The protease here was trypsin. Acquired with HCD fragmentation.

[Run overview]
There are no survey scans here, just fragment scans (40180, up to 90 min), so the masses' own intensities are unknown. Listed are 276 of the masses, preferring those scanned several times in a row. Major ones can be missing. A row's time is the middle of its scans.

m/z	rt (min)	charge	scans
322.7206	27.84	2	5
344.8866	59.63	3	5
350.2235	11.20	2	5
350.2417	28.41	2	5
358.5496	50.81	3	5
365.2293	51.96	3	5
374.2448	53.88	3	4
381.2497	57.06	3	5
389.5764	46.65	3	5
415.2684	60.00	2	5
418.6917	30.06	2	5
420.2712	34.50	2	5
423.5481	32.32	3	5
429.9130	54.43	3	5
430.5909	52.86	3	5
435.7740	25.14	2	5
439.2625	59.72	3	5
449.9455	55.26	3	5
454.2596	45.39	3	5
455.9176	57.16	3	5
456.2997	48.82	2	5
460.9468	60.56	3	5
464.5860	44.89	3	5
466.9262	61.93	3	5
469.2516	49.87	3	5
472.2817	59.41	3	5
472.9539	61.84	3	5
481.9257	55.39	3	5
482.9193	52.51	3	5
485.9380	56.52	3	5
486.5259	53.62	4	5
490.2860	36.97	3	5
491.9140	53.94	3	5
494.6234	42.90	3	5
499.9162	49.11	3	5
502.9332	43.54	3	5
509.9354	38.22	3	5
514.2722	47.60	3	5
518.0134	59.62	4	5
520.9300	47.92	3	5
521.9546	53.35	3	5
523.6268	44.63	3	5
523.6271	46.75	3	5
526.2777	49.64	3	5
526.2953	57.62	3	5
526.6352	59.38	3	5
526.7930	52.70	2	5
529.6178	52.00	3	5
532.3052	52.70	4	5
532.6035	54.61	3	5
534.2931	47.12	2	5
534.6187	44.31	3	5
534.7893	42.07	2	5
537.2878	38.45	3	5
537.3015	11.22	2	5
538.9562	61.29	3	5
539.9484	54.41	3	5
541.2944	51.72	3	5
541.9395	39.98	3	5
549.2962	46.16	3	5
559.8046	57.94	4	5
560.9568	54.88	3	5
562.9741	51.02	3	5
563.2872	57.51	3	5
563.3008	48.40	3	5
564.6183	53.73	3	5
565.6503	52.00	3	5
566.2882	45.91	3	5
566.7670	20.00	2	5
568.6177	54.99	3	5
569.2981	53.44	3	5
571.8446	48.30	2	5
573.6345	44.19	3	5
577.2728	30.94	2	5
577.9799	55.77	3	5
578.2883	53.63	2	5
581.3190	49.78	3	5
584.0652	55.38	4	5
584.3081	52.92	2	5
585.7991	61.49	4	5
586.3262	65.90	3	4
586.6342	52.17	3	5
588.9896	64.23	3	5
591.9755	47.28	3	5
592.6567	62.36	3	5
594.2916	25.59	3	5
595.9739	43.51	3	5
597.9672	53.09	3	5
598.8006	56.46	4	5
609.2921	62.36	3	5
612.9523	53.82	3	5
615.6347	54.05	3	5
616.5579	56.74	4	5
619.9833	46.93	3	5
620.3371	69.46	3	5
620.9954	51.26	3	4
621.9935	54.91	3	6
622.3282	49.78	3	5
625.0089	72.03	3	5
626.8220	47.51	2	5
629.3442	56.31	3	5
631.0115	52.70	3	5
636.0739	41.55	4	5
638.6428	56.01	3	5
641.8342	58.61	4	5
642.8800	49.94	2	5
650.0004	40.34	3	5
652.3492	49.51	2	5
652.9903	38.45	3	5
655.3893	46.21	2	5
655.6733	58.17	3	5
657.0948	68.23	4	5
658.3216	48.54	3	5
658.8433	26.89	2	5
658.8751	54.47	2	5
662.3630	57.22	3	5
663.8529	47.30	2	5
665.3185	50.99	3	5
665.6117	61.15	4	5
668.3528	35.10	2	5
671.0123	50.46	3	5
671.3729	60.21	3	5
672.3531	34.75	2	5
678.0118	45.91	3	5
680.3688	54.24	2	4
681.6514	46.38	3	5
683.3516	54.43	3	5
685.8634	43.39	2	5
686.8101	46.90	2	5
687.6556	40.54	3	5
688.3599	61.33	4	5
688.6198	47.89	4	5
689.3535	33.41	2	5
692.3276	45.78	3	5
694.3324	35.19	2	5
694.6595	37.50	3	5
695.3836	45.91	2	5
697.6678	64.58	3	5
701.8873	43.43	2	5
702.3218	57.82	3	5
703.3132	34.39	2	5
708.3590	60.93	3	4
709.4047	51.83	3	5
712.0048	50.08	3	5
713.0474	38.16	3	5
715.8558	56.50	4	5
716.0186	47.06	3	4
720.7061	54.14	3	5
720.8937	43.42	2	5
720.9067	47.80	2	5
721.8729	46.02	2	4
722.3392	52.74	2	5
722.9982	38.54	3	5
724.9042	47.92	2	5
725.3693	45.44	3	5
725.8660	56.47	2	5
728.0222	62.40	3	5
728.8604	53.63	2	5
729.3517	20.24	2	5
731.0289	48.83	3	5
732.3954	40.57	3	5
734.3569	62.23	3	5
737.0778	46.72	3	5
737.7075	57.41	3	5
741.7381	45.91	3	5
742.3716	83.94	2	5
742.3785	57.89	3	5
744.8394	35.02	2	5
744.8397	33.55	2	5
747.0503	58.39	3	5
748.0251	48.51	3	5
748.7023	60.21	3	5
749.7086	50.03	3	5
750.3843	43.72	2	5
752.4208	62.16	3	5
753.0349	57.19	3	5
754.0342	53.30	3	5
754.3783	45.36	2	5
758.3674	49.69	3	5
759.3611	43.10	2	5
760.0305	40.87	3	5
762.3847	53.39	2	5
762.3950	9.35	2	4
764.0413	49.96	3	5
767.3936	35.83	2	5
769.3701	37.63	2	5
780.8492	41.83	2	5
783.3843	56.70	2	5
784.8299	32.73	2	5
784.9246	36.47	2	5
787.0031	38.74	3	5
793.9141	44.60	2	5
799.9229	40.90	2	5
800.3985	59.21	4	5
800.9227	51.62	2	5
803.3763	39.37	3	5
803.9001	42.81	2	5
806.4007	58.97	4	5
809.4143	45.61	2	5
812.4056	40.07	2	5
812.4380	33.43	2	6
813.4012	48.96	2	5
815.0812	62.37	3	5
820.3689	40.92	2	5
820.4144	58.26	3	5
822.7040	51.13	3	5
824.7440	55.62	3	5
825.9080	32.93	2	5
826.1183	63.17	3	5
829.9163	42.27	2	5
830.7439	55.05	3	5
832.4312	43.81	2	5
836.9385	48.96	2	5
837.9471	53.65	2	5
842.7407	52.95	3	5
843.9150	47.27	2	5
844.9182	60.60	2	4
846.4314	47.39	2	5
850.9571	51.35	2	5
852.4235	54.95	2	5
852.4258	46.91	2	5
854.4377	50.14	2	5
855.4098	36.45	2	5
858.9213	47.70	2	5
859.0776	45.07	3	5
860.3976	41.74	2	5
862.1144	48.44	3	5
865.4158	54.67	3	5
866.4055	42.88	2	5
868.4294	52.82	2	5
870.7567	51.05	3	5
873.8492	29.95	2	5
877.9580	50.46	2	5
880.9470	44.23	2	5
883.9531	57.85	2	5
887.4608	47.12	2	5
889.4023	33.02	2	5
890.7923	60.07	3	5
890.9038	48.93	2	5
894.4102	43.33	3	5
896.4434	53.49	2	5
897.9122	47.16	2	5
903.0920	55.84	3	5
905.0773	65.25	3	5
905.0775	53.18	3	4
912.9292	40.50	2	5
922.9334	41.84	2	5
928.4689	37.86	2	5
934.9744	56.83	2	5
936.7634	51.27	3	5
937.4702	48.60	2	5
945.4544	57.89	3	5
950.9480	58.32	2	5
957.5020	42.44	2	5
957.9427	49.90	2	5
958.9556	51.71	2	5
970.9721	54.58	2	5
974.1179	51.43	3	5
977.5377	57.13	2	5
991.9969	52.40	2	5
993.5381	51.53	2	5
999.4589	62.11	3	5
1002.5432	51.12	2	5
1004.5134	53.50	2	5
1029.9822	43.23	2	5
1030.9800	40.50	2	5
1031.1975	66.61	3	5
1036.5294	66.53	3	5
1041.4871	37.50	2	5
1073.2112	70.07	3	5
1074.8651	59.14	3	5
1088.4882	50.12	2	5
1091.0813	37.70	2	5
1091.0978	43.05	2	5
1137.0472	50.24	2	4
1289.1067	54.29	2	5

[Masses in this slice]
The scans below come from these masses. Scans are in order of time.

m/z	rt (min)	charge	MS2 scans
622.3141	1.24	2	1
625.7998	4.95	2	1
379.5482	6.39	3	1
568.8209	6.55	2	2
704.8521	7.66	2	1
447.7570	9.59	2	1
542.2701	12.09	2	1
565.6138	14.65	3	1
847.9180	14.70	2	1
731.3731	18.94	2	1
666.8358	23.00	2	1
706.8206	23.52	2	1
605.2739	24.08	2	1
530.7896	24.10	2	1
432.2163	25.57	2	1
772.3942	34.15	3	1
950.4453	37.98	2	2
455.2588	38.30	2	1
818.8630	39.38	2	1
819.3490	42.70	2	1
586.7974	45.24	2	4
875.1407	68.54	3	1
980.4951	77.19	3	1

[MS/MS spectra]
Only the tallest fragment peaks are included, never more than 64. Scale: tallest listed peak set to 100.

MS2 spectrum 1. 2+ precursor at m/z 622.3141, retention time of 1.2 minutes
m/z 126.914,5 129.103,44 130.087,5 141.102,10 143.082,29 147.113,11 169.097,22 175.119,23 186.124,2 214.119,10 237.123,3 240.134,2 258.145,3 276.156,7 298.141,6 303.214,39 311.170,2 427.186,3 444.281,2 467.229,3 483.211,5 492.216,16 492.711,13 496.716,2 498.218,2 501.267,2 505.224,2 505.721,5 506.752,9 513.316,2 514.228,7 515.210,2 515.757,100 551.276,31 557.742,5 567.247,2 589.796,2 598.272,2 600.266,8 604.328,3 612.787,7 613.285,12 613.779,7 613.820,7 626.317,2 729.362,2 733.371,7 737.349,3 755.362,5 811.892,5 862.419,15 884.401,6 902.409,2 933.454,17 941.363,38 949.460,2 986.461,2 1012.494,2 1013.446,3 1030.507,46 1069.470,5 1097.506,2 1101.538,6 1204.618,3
Identified fragments: 147.113 (y1 +K), 276.156 (y2 +E), 604.328 (y5 +AKE), 733.371 (y6 +E), 862.419 (y7 +E), 933.454 (y8 +A), 467.229 (y8 2+), 1030.507 (y9 +P), 515.757 (y9 2+), 1101.538 (y10 +A), 551.276 (y10 2+), 143.082 (b2 +AA), 214.119 (b3 +A), 311.170 (b4 +P), 1097.506 (b11), 129.103 (y1-H2O), 130.087 (y1-NH3), 258.145 (y2-H2O), 1012.494 (y9-H2O), 506.752 (y9-H2O 2+), 186.124 (a3), 141.102 (internal AP-CO), 169.097 (internal AP), 240.134 (internal AAP), 298.141 (internal PAE), 427.186 (internal PAEE), 498.218 (internal PAEEA), 626.317 (internal PAEEAK)
Candidates:
- AAAPAEEAKEEK - 99%

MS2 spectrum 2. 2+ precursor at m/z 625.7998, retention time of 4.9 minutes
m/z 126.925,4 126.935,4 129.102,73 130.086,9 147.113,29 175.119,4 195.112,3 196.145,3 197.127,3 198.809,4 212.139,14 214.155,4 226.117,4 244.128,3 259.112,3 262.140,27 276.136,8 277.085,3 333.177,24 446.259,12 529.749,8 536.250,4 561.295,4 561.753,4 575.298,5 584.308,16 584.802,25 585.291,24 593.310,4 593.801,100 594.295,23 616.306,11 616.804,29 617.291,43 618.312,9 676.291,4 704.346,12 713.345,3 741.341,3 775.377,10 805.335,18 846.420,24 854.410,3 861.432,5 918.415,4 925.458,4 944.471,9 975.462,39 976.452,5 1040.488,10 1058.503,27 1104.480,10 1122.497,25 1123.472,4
Identified fragments: 147.113 (y1 +K), 262.140 (y2 +D), 333.177 (y3 +A), 446.259 (y4 +I), 575.298 (y5 +E), 704.346 (y6 +E), 775.377 (y7 +A), 846.420 (y8 +A), 975.462 (y9 +E), 1122.497 (y10 +M[Oxidation]), 561.753 (y10 2+), 276.136 (b2 +KM[Oxidation]), 676.291 (b6), 805.335 (b7 +E), 918.415 (b8 +I), 1104.480 (b10 +AD), 129.102 (y1-H2O), 130.086 (y1-NH3), 244.128 (y2-H2O), 1058.503 (y10-CH4SO), 529.749 (y10-CH4SO 2+), 212.139 (b2-CH4SO), 259.112 (b2-NH3), 741.341 (b7-CH4SO), 925.458 (b9-CH4SO), 1040.488 (b10-CH4SO), 593.801 (prec-CH4SO 2+), 616.804 (prec-H2O 2+), 617.291 (prec-NH3 2+), 277.085 (internal M[Oxidation]E)
Candidates:
- KM[Oxidation]EAAEEIADK - 99%

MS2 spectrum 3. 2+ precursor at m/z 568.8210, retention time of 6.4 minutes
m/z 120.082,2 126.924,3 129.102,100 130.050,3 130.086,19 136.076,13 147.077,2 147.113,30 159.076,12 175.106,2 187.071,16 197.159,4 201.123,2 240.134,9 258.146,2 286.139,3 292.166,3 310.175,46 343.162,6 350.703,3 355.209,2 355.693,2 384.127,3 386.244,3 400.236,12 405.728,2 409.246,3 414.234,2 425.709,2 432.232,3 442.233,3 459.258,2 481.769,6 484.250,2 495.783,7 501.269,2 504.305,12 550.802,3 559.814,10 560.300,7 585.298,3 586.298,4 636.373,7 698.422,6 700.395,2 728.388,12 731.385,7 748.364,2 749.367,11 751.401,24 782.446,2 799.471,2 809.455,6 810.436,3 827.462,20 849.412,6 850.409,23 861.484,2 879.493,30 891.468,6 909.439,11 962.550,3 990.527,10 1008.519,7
Identified fragments: 147.113 (y1 +K), 310.175 (y2 +Y), 409.246 (y3 +V), 636.373 (y5 +NL), 751.401 (y6 +D), 879.493 (y7 +K), 504.305 (y8 2+ +K), 130.050 (b1 +[Acetyl]-S), 258.146 (b2 +K), 386.244 (b3 +K), 501.269 (b4 +D), 728.388 (b6 +NL), 827.462 (b7 +V), 414.234 (b7 2+), 990.527 (b8 +Y), 129.102 (y1-H2O), 130.086 (y1-NH3), 292.166 (y2-H2O), 861.484 (y7-H2O), 495.783 (y8-NH3 2+), 240.134 (b2-H2O), 484.250 (b4-NH3), 355.693 (b6-H2O 2+), 809.455 (b7-H2O), 810.436 (b7-NH3), 405.728 (b7-NH3 2+), 799.471 (a7), 559.814 (prec-H2O 2+), 560.300 (prec-NH3 2+), 343.162 (internal DNL), 442.233 (internal DNLV), 136.076 (imm Y)
Candidates:
- [Acetyl]-SKKDNLVYK - 99%
Likely co-fragmented peptide: DAVTYTEHAK/2 at m/z 567.78, with 187.071 (b2), 286.139 (b3), 355.209 (y3), 585.298 (y5), 748.364 (y6), 849.412 (y7)

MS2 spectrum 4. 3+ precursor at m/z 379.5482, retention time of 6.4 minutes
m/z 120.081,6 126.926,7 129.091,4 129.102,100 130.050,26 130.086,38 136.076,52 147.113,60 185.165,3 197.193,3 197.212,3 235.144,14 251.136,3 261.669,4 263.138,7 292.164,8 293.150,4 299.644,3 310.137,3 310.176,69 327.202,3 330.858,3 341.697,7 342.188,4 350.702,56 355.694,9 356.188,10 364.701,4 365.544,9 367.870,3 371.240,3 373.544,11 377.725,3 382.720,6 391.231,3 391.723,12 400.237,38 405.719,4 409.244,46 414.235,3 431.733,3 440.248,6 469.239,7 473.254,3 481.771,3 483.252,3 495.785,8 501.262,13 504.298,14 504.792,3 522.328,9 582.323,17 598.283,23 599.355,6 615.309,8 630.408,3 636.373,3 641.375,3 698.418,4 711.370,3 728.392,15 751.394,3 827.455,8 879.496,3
The same neutral mass as scan 3, at another charge and at about the same time. The peaks in common include that scan's b7 2+, y1, y2, y3, y5, y6, y7 and y8 2+.
Identified fragments: 147.113 (y1 +K), 310.176 (y2 +Y), 409.244 (y3 +V), 522.328 (y4 +L), 261.669 (y4 2+), 636.373 (y5 +N), 751.394 (y6 +D), 879.496 (y7 +K), 440.248 (y7 2+), 504.298 (y8 2+ +K), 130.050 (b1 +[Acetyl]-S), 501.262 (b4 +KKD), 251.136 (b4 2+), 615.309 (b5 +N), 728.392 (b6 +L), 364.701 (b6 2+), 827.455 (b7 +V), 414.235 (b7 2+), 129.102 (y1-H2O), 130.086 (y1-NH3), 292.164 (y2-H2O), 293.150 (y2-NH3), 391.231 (y3-H2O), 431.733 (y7-NH3 2+), 495.785 (y8-NH3 2+), 483.252 (b4-H2O), 598.283 (b5-NH3), 299.644 (b5-NH3 2+), 711.370 (b6-NH3), 355.694 (b6-H2O 2+), 356.188 (b6-NH3 2+), 405.719 (b7-NH3 2+), 373.544 (prec-H2O 3+), 235.144 (internal VY-CO), 263.138 (internal VY), 327.202 (internal NLV), 136.076 (imm Y)
Candidates:
- [Acetyl]-SKKDNLVYK - 99%

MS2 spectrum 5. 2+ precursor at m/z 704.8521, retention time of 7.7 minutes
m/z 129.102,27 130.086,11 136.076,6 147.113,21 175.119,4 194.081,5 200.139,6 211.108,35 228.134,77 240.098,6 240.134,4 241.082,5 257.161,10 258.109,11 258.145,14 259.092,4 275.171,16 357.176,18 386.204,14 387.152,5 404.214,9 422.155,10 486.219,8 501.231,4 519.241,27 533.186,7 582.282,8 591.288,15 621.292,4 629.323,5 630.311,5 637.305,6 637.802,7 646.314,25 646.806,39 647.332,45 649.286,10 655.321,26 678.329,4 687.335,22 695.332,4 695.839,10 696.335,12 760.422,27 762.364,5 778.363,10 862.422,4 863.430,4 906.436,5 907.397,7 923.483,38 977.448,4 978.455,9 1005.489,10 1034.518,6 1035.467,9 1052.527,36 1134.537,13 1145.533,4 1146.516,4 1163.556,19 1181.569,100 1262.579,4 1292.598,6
Identified fragments: 147.113 (y1 +K), 275.171 (y2 +Q), 404.214 (y3 +E), 519.241 (y4 +D), 647.332 (y5 +K), 760.422 (y6 +I), 923.483 (y7 +Y), 1052.527 (y8 +E), 1181.569 (y9 +E), 591.288 (y9 2+), 655.321 (y10 2+ +Q), 228.134 (b2 +VQ), 357.176 (b3 +E), 486.219 (b4 +E), 649.286 (b5 +Y), 762.364 (b6 +I), 1005.489 (b8 +KD), 1134.537 (b9 +E), 1262.579 (b10 +Q), 129.102 (y1-H2O), 130.086 (y1-NH3), 257.161 (y2-H2O), 258.145 (y2-NH3), 386.204 (y3-H2O), 501.231 (y4-H2O), 629.323 (y5-H2O), 630.311 (y5-NH3), 1034.518 (y8-H2O), 1163.556 (y9-H2O), 582.282 (y9-H2O 2+), 1292.598 (y10-NH3), 646.314 (y10-H2O 2+), 646.806 (y10-NH3 2+), 211.108 (b2-NH3), 200.139 (a2), 621.292 (a5), 696.335 (prec-NH3 2+), 240.098 (internal QE-H2O), 241.082 (internal EE-H2O), 258.109 (internal QE), 259.092 (internal EE), 387.152 (internal QEE), 422.155 (internal EEY), 136.076 (imm Y)
Candidates:
- VQEEYIKDEQK - 99%

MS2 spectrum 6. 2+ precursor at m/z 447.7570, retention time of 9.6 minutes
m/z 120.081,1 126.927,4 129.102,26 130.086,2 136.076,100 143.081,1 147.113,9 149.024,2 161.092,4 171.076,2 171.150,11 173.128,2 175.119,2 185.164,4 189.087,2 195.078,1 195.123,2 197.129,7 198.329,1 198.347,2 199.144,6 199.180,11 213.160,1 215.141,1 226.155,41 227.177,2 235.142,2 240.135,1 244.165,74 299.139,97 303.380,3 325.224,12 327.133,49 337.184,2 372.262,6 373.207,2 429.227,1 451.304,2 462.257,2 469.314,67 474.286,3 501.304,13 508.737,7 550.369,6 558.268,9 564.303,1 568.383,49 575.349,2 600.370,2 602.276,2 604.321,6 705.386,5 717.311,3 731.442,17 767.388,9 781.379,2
Identified fragments: 147.113 (y1 +K), 244.165 (y2 +P), 372.262 (y3 +K), 469.314 (y4 +P), 568.383 (y5 +V), 731.442 (y6 +Y), 327.133 (b2 +YY), 129.102 (y1-H2O), 130.086 (y1-NH3), 226.155 (y2-H2O), 451.304 (y4-H2O), 299.139 (a2), 197.129 (internal VP), 325.224 (internal VPK), 136.076 (imm Y)
Candidates:
- YYVPKPK - 99%

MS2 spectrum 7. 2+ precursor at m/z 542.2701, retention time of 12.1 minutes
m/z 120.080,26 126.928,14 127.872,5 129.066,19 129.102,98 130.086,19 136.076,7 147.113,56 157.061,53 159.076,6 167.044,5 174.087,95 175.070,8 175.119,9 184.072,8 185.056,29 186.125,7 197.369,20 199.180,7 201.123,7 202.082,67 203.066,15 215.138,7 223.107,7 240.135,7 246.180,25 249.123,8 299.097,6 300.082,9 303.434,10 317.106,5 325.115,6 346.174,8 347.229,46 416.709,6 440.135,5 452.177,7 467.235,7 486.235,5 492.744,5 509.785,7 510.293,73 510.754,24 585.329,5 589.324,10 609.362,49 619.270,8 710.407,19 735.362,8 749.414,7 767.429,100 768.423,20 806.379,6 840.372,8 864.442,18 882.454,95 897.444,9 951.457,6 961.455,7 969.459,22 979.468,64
Identified fragments: 147.113 (y1 +K), 246.180 (y2 +V), 347.229 (y3 +T), 510.293 (y4 +Y), 609.362 (y5 +V), 710.407 (y6 +T), 767.429 (y7 +G), 882.454 (y8 +D), 202.082 (b2 +NS), 317.106 (b3 +D), 129.102 (y1-H2O), 130.086 (y1-NH3), 749.414 (y7-H2O), 864.442 (y8-H2O), 184.072 (b2-H2O), 185.056 (b2-NH3), 299.097 (b3-H2O), 300.082 (b3-NH3), 174.087 (a2), 159.076 (internal GT), 175.070 (internal SD-CO), 201.123 (internal TV), 203.066 (internal SD), 136.076 (imm Y)
Candidates:
- NSDGTVYTVK - 99%

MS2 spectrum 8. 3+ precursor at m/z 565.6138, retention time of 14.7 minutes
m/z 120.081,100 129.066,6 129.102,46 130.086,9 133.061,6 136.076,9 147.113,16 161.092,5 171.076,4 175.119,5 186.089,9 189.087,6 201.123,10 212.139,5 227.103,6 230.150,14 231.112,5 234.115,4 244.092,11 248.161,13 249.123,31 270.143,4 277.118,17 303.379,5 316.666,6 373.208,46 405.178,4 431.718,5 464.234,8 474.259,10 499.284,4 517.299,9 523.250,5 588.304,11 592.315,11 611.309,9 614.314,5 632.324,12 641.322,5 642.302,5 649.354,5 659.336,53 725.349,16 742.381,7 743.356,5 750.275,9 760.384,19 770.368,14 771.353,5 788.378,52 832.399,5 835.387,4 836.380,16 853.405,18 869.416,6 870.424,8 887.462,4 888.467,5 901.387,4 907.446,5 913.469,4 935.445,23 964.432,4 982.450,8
Identified fragments: 147.113 (y1 +K), 373.208 (y3 +PE), 474.259 (y4 +T), 588.304 (y5 +N), 659.336 (y6 +A), 788.378 (y7 +E), 935.445 (y8 +F), 230.150 (b2 +TK), 517.299 (b5 +STV), 632.324 (b6 +D), 316.666 (b6 2+), 760.384 (b7 +Q), 907.446 (b8 +F), 129.102 (y1-H2O), 130.086 (y1-NH3), 641.322 (y6-H2O), 770.368 (y7-H2O), 771.353 (y7-NH3), 523.250 (y9-H2O 2+), 212.139 (b2-H2O), 499.284 (b5-H2O), 614.314 (b6-H2O), 743.356 (b7-NH3), 161.092 (internal ST-CO), 171.076 (internal ST-H2O), 186.089 (internal AN), 189.087 (internal ST), 201.123 (internal TV), 227.103 (internal PE), 244.092 (internal DQ), 249.123 (internal FE-CO), 277.118 (internal FE), 405.178 (internal QFE), 120.081 (imm F)
Candidates:
- TKSTVDQFEANTPEK - 99%

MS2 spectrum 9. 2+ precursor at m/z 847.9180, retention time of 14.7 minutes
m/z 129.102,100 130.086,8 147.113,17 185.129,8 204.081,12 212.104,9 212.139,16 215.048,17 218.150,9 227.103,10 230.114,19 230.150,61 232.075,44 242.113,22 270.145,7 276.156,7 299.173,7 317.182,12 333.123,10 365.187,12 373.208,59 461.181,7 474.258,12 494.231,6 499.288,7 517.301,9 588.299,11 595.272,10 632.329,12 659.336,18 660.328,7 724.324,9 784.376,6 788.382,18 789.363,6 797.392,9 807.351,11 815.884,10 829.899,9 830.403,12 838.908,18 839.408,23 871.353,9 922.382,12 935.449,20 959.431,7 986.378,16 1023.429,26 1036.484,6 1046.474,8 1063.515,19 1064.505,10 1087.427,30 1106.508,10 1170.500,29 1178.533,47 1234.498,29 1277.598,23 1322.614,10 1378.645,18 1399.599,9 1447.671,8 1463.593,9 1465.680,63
Same neutral mass as scan 8, in a different charge state and at about the same time. The peaks in common include that scan's b6, y1, y3, y4, y5, y6, y7 and y8.
Identified fragments: 147.113 (y1 +K), 276.156 (y2 +E), 373.208 (y3 +P), 474.258 (y4 +T), 588.299 (y5 +N), 659.336 (y6 +A), 788.382 (y7 +E), 935.449 (y8 +F), 1063.515 (y9 +Q), 1178.533 (y10 +D), 1277.598 (y11 +V), 1378.645 (y12 +T), 1465.680 (y13 +S), 797.392 (y14 2+ +K), 230.150 (b2 +TK), 317.182 (b3 +S), 517.301 (b5 +TV), 632.329 (b6 +D), 1322.614 (b12), 129.102 (y1-H2O), 130.086 (y1-NH3), 1046.474 (y9-NH3), 1447.671 (y13-H2O), 212.139 (b2-H2O), 299.173 (b3-H2O), 499.288 (b5-H2O), 838.908 (prec-H2O 2+), 839.408 (prec-NH3 2+), 227.103 (internal PE)
Candidates:
- TKSTVDQFEANTPEK - 99%

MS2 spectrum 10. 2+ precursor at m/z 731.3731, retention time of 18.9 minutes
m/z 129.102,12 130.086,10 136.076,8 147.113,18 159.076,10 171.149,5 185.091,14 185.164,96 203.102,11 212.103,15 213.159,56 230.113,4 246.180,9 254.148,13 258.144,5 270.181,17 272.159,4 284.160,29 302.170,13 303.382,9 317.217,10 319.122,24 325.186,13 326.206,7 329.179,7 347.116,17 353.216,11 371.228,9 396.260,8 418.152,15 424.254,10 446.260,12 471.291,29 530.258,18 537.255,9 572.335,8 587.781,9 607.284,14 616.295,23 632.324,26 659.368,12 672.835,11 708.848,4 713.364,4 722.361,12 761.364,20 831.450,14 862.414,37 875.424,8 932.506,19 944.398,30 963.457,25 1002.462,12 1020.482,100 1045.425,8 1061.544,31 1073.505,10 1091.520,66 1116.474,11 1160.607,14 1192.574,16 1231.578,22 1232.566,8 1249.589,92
Identified fragments: 147.113 (y1 +K), 246.180 (y2 +V), 317.217 (y3 +A), 446.260 (y4 +E), 632.324 (y6 +GE), 761.364 (y7 +E), 862.414 (y8 +T), 963.457 (y9 +T), 1020.482 (y10 +G), 1091.520 (y11 +A), 1192.574 (y12 +T), 1249.589 (y13 +G), 213.159 (b2 +VL), 270.181 (b3 +G), 371.228 (b4 +T), 129.102 (y1-H2O), 130.086 (y1-NH3), 1002.462 (y10-H2O), 1073.505 (y11-H2O), 537.255 (y11-H2O 2+), 587.781 (y12-H2O 2+), 1231.578 (y13-H2O), 1232.566 (y13-NH3), 616.295 (y13-H2O 2+), 672.835 (y14-H2O 2+), 353.216 (b4-H2O), 424.254 (b5-H2O), 185.164 (a2), 722.361 (prec-H2O 2+), 159.076 (internal GT), 185.091 (internal TT-H2O), 203.102 (internal TT), 212.103 (internal GTA-H2O), 230.113 (internal GTA), 254.148 (internal LGT-H2O), 272.159 (internal LGT)
Candidates:
- VLGTAGTTEGEEAVK - 99%
Likely co-fragmented peptide: C[Carbamidomethyl]WATPSDDPNDGK/2 at m/z 731.80, with 347.116 (b2), 418.152 (b3), 530.258 (y5), 944.398 (y9), 1116.474 (y11)

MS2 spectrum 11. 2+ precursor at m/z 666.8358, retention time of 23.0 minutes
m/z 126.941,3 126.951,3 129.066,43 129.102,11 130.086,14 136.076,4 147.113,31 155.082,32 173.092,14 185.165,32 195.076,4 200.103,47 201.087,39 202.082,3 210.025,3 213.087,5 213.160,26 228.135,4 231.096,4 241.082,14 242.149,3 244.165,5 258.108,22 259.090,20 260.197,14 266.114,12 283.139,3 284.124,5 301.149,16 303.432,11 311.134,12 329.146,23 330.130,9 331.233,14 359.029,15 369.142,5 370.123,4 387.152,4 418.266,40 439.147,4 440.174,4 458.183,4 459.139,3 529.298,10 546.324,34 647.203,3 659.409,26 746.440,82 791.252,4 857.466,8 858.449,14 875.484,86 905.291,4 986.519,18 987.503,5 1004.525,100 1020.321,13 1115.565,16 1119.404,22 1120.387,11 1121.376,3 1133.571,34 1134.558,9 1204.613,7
Identified fragments: 147.113 (y1 +K), 260.197 (y2 +I), 331.233 (y3 +A), 418.266 (y4 +S), 546.324 (y5 +Q), 659.409 (y6 +L), 746.440 (y7 +S), 875.484 (y8 +E), 1004.525 (y9 +E), 1133.571 (y10 +E), 1204.613 (y11 +A), 129.066 (b2 +AG), 200.103 (b3 +A), 329.146 (b4 +E), 129.102 (y1-H2O), 130.086 (y1-NH3), 529.298 (y5-NH3), 857.466 (y8-H2O), 858.449 (y8-NH3), 986.519 (y9-H2O), 987.503 (y9-NH3), 1115.565 (y10-H2O), 311.134 (b4-H2O), 440.174 (b5-H2O), 301.149 (a4), 173.092 (internal AE-CO), 201.087 (internal AE), 231.096 (internal EE-CO), 241.082 (internal EE-H2O), 242.149 (internal LQ), 258.108 (internal GAE), 259.090 (internal EE), 330.130 (internal AEE), 387.152 (internal GAEE)
Candidates:
- AGAEEESLQSAIK - 99%

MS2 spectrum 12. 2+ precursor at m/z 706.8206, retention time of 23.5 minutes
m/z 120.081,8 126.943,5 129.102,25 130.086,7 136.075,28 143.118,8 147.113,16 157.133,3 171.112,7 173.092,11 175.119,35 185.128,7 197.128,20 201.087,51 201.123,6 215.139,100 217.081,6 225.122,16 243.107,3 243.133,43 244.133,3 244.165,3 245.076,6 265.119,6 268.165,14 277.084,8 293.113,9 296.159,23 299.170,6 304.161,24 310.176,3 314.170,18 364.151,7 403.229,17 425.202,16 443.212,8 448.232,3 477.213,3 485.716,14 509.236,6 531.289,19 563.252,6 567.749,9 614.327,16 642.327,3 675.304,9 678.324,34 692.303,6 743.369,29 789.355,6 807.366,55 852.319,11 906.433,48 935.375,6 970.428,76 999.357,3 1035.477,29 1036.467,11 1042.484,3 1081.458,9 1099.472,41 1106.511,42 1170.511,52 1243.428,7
Identified fragments: 175.119 (y1 +R), 304.161 (y2 +E), 403.229 (y3 +V), 531.289 (y4 +Q), 678.324 (y5 +M[Oxidation]), 807.366 (y6 +E), 970.428 (y7 +Y), 485.716 (y7 2+), 1099.472 (y8 +E), 1170.511 (y9 +A), 243.133 (b2 +EL), 314.170 (b3 +A), 443.212 (b4 +E), 614.327 (y5-CH4SO), 743.369 (y6-CH4SO), 789.355 (y6-H2O), 906.433 (y7-CH4SO), 1035.477 (y8-CH4SO), 1081.458 (y8-H2O), 1106.511 (y9-CH4SO), 225.122 (b2-H2O), 296.159 (b3-H2O), 425.202 (b4-H2O), 215.139 (a2), 157.133 (internal LA-CO), 173.092 (internal AE-CO), 185.128 (internal LA), 201.087 (internal AE), 265.119 (internal EY-CO), 277.084 (internal EM[Oxidation]), 293.113 (internal EY), 364.151 (internal AEY), 136.075 (imm Y)
Candidates:
- ELAEYEM[Oxidation]QVER - 99%

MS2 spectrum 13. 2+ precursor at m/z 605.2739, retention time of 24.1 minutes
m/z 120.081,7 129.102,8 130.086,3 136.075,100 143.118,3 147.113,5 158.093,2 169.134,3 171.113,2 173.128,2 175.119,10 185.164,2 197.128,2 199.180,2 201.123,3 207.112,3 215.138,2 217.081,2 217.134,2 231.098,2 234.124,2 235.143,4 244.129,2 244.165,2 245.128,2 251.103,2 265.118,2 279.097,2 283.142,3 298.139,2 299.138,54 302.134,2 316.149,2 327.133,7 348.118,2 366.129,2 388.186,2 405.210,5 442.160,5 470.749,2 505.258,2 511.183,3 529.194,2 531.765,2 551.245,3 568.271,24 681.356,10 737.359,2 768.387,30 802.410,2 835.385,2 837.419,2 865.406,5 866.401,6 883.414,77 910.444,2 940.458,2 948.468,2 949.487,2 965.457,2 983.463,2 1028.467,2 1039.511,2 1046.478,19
Identified fragments: 175.119 (y1 +R), 405.210 (y3 +TE), 568.271 (y4 +Y), 681.356 (y5 +I), 768.387 (y6 +S), 883.414 (y7 +D), 1046.478 (y8 +Y), 327.133 (b2 +YY), 442.160 (b3 +D), 529.194 (b4 +S), 158.093 (y1-NH3), 388.186 (y3-NH3), 551.245 (y4-NH3), 865.406 (y7-H2O), 1028.467 (y8-H2O), 511.183 (b4-H2O), 299.138 (a2), 173.128 (internal SI-CO), 201.123 (internal SI), 231.098 (internal TE), 251.103 (internal YD-CO), 265.118 (internal YT), 279.097 (internal YD), 298.139 (internal DSI-H2O), 316.149 (internal DSI), 348.118 (internal YDS-H2O), 366.129 (internal YDS), 136.075 (imm Y)
Candidates:
- YYDSIYTER - 99%

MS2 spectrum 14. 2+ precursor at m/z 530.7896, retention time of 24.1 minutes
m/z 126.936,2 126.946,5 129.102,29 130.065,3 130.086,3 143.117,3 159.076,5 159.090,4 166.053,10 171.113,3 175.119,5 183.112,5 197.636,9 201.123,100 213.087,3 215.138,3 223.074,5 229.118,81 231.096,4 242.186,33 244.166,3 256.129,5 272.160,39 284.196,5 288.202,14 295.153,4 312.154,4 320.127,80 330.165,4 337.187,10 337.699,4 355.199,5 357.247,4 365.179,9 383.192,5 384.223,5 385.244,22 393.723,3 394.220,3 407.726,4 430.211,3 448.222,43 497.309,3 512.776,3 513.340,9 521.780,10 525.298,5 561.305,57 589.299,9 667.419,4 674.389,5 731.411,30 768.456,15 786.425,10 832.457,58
Identified fragments: 166.053 (y1 +M[Oxidation]), 223.074 (y2 +G), 320.127 (y3 +P), 448.222 (y4 +K), 561.305 (y5 +L), 674.389 (y6 +I), 337.699 (y6 2+), 731.411 (y7 +G), 832.457 (y8 +T), 229.118 (b2 +VE), 330.165 (b3 +T), 159.076 (y2-CH4SO), 256.129 (y3-CH4SO), 384.223 (y4-CH4SO), 430.211 (y4-H2O), 497.309 (y5-CH4SO), 768.456 (y8-CH4SO), 407.726 (y8-H2O 2+), 312.154 (b3-H2O), 201.123 (a2), 521.780 (prec-H2O 2+), 143.117 (internal GI-CO), 171.113 (internal GI), 213.087 (internal ET-H2O), 231.096 (internal ET), 242.186 (internal LK), 272.160 (internal TGI), 284.196 (internal GIL), 385.244 (internal TGIL)
Candidates:
- VETGILKPGM[Oxidation] - 99%

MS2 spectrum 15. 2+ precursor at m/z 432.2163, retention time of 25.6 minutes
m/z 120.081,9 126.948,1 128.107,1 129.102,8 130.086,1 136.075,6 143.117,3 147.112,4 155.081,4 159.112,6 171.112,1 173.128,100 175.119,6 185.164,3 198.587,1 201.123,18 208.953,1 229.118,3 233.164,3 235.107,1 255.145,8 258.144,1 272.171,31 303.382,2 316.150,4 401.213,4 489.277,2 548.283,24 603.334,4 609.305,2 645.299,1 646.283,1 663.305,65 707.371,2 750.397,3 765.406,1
Identified fragments: 175.119 (y1 +R), 272.171 (y2 +P), 401.213 (y3 +E), 548.283 (y4 +F), 663.305 (y5 +D), 201.123 (b2 +SL), 316.150 (b3 +D), 255.145 (y2-NH3), 645.299 (y5-H2O), 646.283 (y5-NH3), 173.128 (a2), 229.118 (internal LD), 120.081 (imm F)
Candidates:
- SLDFEPR - 99%

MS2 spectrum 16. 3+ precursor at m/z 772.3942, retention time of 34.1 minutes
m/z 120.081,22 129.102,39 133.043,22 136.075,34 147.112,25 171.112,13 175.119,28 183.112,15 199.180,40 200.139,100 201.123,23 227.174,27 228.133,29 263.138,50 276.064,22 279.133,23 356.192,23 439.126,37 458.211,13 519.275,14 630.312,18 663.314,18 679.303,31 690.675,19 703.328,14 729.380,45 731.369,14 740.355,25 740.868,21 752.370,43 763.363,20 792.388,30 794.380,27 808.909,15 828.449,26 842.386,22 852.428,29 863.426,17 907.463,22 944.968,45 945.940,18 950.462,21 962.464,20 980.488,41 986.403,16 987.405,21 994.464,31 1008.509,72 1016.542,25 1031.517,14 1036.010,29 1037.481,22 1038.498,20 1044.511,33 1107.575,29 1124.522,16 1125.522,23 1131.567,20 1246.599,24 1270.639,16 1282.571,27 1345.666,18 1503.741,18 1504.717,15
Identified fragments: 175.119 (y1 +R), 1016.542 (y10), 1131.567 (y11 +D), 1246.599 (y12 +D), 1345.666 (y13 +V), 1503.741 (y15 +SA), 752.370 (y15 2+), 808.909 (y16 2+ +I), 852.428 (y17 2+ +S), 944.968 (y19 2+ +GQ), 980.488 (y20 2+ +A), 1044.511 (y21 2+ +Q), 228.133 (b2 +NI), 356.192 (b3 +Q), 950.462 (b19 2+), 1036.010 (y21-NH3 2+), 200.139 (a2)
Candidates:
- NIQAGQSISAVDDGSEAQKAGLR - 99%

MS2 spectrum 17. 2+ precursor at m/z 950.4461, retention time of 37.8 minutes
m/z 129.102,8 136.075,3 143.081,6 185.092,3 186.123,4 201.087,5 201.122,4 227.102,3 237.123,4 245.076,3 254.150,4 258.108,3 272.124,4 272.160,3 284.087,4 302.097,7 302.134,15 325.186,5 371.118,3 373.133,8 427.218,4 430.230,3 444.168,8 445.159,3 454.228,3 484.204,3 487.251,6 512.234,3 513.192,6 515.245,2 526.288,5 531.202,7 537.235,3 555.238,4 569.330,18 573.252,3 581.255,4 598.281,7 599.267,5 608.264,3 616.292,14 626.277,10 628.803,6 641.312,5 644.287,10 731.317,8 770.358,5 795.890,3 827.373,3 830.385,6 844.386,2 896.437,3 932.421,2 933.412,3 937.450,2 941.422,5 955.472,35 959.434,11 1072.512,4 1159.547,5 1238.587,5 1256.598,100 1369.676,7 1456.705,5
Identified fragments: none
Candidates: unknown

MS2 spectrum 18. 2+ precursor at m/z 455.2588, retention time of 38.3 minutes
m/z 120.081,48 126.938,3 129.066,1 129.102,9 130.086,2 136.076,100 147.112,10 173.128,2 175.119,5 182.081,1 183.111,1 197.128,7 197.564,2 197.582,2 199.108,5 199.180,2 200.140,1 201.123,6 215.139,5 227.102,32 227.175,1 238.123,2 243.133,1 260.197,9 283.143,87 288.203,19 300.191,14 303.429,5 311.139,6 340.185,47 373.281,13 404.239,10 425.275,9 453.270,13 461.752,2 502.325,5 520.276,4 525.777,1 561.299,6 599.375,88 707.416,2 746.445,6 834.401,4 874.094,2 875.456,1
Identified fragments: 147.112 (y1 +K), 260.197 (y2 +I), 373.281 (y3 +I), 502.325 (y4 +E), 599.375 (y5 +P), 300.191 (y5 2+), 746.445 (y6 +F), 311.139 (b2 +YF), 129.102 (y1-H2O), 130.086 (y1-NH3), 283.143 (a2), 199.108 (internal PE-CO), 199.180 (internal II-CO), 215.139 (internal EI-CO), 227.102 (internal PE), 227.175 (internal II), 243.133 (internal EI), 340.185 (internal PEI), 453.270 (internal PEII), 120.081 (imm F), 136.076 (imm Y)
Candidates:
- YFPEIIK - 99%

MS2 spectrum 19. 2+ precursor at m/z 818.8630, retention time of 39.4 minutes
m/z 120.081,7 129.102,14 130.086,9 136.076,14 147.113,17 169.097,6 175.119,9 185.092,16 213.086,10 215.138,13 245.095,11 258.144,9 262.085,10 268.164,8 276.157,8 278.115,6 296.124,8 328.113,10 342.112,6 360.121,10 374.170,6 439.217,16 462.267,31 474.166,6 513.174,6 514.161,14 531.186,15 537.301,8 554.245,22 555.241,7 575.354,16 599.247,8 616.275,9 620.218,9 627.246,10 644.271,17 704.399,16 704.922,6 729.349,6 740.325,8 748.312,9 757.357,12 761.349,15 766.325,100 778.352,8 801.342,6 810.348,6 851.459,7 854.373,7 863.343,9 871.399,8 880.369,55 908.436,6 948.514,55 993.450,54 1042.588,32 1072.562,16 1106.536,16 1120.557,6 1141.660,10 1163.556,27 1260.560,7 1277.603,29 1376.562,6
Identified fragments: 147.113 (y1 +K), 276.157 (y2 +E), 439.217 (y3 +Y), 554.245 (y4 +D), 766.325 (y6 +PD), 880.369 (y7 +N), 993.450 (y8 +L), 1106.536 (y9 +L), 1163.556 (y10 +G), 1277.603 (y11 +N), 761.349 (y13 2+ +PM[Oxidation]), 213.086 (b2 +DP), 360.121 (b3 +M[Oxidation]), 474.166 (b4 +N), 531.186 (b5 +G), 644.271 (b6 +L), 757.357 (b7 +L), 871.399 (b8 +N), 129.102 (y1-H2O), 130.086 (y1-NH3), 258.144 (y2-H2O), 748.312 (y6-H2O), 863.343 (y7-NH3), 1260.560 (y11-NH3), 729.349 (y13-CH4SO 2+), 296.124 (b3-CH4SO), 342.112 (b3-H2O), 513.174 (b5-H2O), 514.161 (b5-NH3), 627.246 (b6-NH3), 740.325 (b7-NH3), 854.373 (b8-NH3), 185.092 (a2), 616.275 (a6), 810.348 (prec-NH3 2+), 245.095 (internal PM[Oxidation]), 262.085 (internal M[Oxidation]N), 328.113 (internal PDD), 620.218 (internal PDDYE), 136.076 (imm Y)
Candidates:
- DPM[Oxidation]NGLLNPDDYEK - 99%

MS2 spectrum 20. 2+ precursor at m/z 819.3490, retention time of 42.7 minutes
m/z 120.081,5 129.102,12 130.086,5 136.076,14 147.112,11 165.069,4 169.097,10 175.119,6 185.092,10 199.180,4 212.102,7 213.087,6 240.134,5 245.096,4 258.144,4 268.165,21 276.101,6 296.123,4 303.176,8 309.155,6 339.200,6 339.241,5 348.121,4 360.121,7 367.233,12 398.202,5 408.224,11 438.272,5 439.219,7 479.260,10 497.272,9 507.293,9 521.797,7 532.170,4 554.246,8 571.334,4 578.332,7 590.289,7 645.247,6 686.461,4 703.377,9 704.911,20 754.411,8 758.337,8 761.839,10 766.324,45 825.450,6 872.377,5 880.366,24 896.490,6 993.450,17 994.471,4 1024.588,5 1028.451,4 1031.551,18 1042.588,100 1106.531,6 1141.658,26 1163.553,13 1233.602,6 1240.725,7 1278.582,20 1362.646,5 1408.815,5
Against scan 19, this peptide measures about 0.97 Da heavier. The peaks in common include scan 19's y1, y3, y4, y6, y7, y8, y9 and y10. Moved by the same mass: that scan's b5 to 532.170, b6 to 645.247, b7 to 758.337, b8 to 872.377, y11 to 1278.582.
Identified fragments: 147.112 (y1 +K), 439.219 (y3 +YE), 554.246 (y4 +D), 766.324 (y6 +PD), 880.366 (y7 +N), 993.450 (y8 +L), 1106.531 (y9 +L), 1163.553 (y10 +G), 1278.582 (y11 +N[Deamidated]), 761.839 (y13 2+ +PM[Oxidation]), 213.087 (b2 +DP), 360.121 (b3 +M[Oxidation]), 532.170 (b5 +N[Deamidated]G), 645.247 (b6 +L), 758.337 (b7 +L), 872.377 (b8 +N), 129.102 (y1-H2O), 130.086 (y1-NH3), 258.144 (y2-H2O), 296.123 (b3-CH4SO), 185.092 (a2), 438.272 (internal LLNP), 136.076 (imm Y)
Candidates:
- DPM[Oxidation]N[Deamidated]GLLNPDDYEK - 90%

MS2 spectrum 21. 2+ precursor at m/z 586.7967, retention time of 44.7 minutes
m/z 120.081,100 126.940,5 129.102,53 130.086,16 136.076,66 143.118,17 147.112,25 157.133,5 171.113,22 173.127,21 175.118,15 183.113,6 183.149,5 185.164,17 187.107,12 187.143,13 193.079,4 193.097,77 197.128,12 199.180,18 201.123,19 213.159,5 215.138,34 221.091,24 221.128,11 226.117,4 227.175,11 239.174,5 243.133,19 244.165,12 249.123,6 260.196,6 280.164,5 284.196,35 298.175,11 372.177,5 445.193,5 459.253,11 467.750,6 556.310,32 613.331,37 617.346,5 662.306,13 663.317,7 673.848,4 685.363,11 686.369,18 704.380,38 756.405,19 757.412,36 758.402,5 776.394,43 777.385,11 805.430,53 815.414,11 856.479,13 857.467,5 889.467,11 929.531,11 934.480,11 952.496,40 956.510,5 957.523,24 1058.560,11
Identified fragments: 147.112 (y1 +K), 260.196 (y2 +L), 617.346 (y5 +DEL), 704.380 (y6 +S), 805.430 (y7 +T), 952.496 (y8 +F), 221.091 (b2 +GY), 129.102 (y1-H2O), 130.086 (y1-NH3), 686.369 (y6-H2O), 934.480 (y8-H2O), 467.750 (y8-H2O 2+), 193.097 (a2), 445.193 (internal SDEL), 120.081 (imm F), 136.076 (imm Y)
Candidates:
- GYFTSDELLK - 99%

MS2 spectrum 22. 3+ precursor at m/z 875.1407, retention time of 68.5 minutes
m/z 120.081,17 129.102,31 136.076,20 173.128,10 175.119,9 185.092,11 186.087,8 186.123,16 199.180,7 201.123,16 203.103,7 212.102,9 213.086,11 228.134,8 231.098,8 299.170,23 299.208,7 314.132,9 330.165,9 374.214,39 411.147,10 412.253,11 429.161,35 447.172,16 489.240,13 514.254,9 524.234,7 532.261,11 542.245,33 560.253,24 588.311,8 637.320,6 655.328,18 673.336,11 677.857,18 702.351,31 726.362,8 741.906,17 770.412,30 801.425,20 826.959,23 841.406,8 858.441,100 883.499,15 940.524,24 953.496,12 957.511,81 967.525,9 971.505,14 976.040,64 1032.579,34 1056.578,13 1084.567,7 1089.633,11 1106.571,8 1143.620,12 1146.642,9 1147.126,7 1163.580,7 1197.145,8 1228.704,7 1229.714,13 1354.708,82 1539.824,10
Identified fragments: 175.119 (y1 +R), 374.214 (y4 +AGA), 489.240 (y5 +D), 588.311 (y6 +V), 702.351 (y7 +N), 801.425 (y8 +V), 858.441 (y9 +G), 957.511 (y10 +V), 1056.578 (y11 +V), 1143.620 (y12 +S), 1354.708 (y14 +PN), 677.857 (y14 2+), 741.906 (y15 2+ +K), 1539.824 (y16 +G), 770.412 (y16 2+), 826.959 (y17 2+ +L), 940.524 (y19 2+ +NL), 976.040 (y20 2+ +A), 1032.579 (y21 2+ +I), 1146.642 (y23 2+ +DL), 231.098 (b2 +ET), 447.172 (b4 +TD), 560.253 (b5 +L), 673.336 (b6 +I), 971.505 (b9 +ANL), 883.499 (b17 2+), 967.525 (y20-NH3 2+), 213.086 (b2-H2O), 314.132 (b3-H2O), 429.161 (b4-H2O), 542.245 (b5-H2O), 655.328 (b6-H2O), 726.362 (b7-H2O), 953.496 (b9-H2O), 203.103 (a2), 532.261 (a5), 186.087 (internal AN), 186.123 (internal GK), 212.102 (internal PN), 228.134 (internal NL), 299.170 (internal IAN), 299.208 (internal LGK), 330.165 (internal TDL), 412.253 (internal LIAN)
Candidates:
- ETTDLIANLLGKPNSVVGVNVDAGAR - 99%

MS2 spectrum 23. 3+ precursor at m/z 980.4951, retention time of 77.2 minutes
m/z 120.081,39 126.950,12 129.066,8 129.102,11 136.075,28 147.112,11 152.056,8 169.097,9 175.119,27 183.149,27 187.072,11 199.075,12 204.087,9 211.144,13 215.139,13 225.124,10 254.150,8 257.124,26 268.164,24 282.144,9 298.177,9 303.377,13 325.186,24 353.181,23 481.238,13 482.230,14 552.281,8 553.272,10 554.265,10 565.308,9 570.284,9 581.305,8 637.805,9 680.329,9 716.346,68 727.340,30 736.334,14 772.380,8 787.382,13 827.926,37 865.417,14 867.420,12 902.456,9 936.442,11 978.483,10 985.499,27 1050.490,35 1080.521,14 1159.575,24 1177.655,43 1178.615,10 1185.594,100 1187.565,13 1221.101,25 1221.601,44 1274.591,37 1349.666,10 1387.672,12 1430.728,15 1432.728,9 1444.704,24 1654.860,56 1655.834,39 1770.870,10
Identified fragments: 175.119 (y1 +R), 985.499 (y8), 1187.565 (y10 +SD), 1274.591 (y11 +S), 637.805 (y11 2+), 1387.672 (y12 +L), 1444.704 (y13 +G), 1654.860 (y15 +PL), 827.926 (y15 2+), 978.483 (y17 2+ +WD), 1080.521 (y19 2+ +GF), 1185.594 (y21 2+ +PL), 1221.101 (y22 2+ +A), 570.284 (b6), 225.124 (b2-H2O), 282.144 (b3-H2O), 353.181 (b4-H2O), 481.238 (b5-H2O), 482.230 (b5-NH3), 552.281 (b6-H2O), 553.272 (b6-NH3), 215.139 (a2), 129.066 (internal GA), 169.097 (internal AP), 183.149 (internal PL-CO), 211.144 (internal PL), 257.124 (internal GAQ), 268.164 (internal PLG), 120.081 (imm F), 136.075 (imm Y), 1221.601 (y22 2+ isotope)
Candidates:
- ELGAQAPLGFWDPLGLSSDGDLYSFKR - 90%

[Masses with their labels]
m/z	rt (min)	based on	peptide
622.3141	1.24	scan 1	AAAPAEEAKEEK
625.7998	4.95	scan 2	KM[Oxidation]EAAEEIADK
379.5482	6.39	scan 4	[Acetyl]-SKKDNLVYK
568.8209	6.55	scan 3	[Acetyl]-SKKDNLVYK
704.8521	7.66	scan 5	VQEEYIKDEQK
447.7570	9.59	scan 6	YYVPKPK
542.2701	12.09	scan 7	NSDGTVYTVK
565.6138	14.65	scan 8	TKSTVDQFEANTPEK
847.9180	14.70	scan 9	TKSTVDQFEANTPEK
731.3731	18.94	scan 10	VLGTAGTTEGEEAVK
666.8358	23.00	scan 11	AGAEEESLQSAIK
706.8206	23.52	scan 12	ELAEYEM[Oxidation]QVER
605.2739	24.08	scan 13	YYDSIYTER
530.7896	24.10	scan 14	VETGILKPGM[Oxidation]
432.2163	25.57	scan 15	SLDFEPR
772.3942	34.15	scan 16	NIQAGQSISAVDDGSEAQKAGLR
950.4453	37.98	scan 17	unlabelled
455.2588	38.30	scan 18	YFPEIIK
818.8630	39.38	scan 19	DPM[Oxidation]NGLLNPDDYEK
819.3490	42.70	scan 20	DPM[Oxidation]N[Deamidated]GLLNPDDYEK
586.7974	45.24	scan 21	GYFTSDELLK
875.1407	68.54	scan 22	ETTDLIANLLGKPNSVVGVNVDAGAR
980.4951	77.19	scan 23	ELGAQAPLGFWDPLGLSSDGDLYSFKR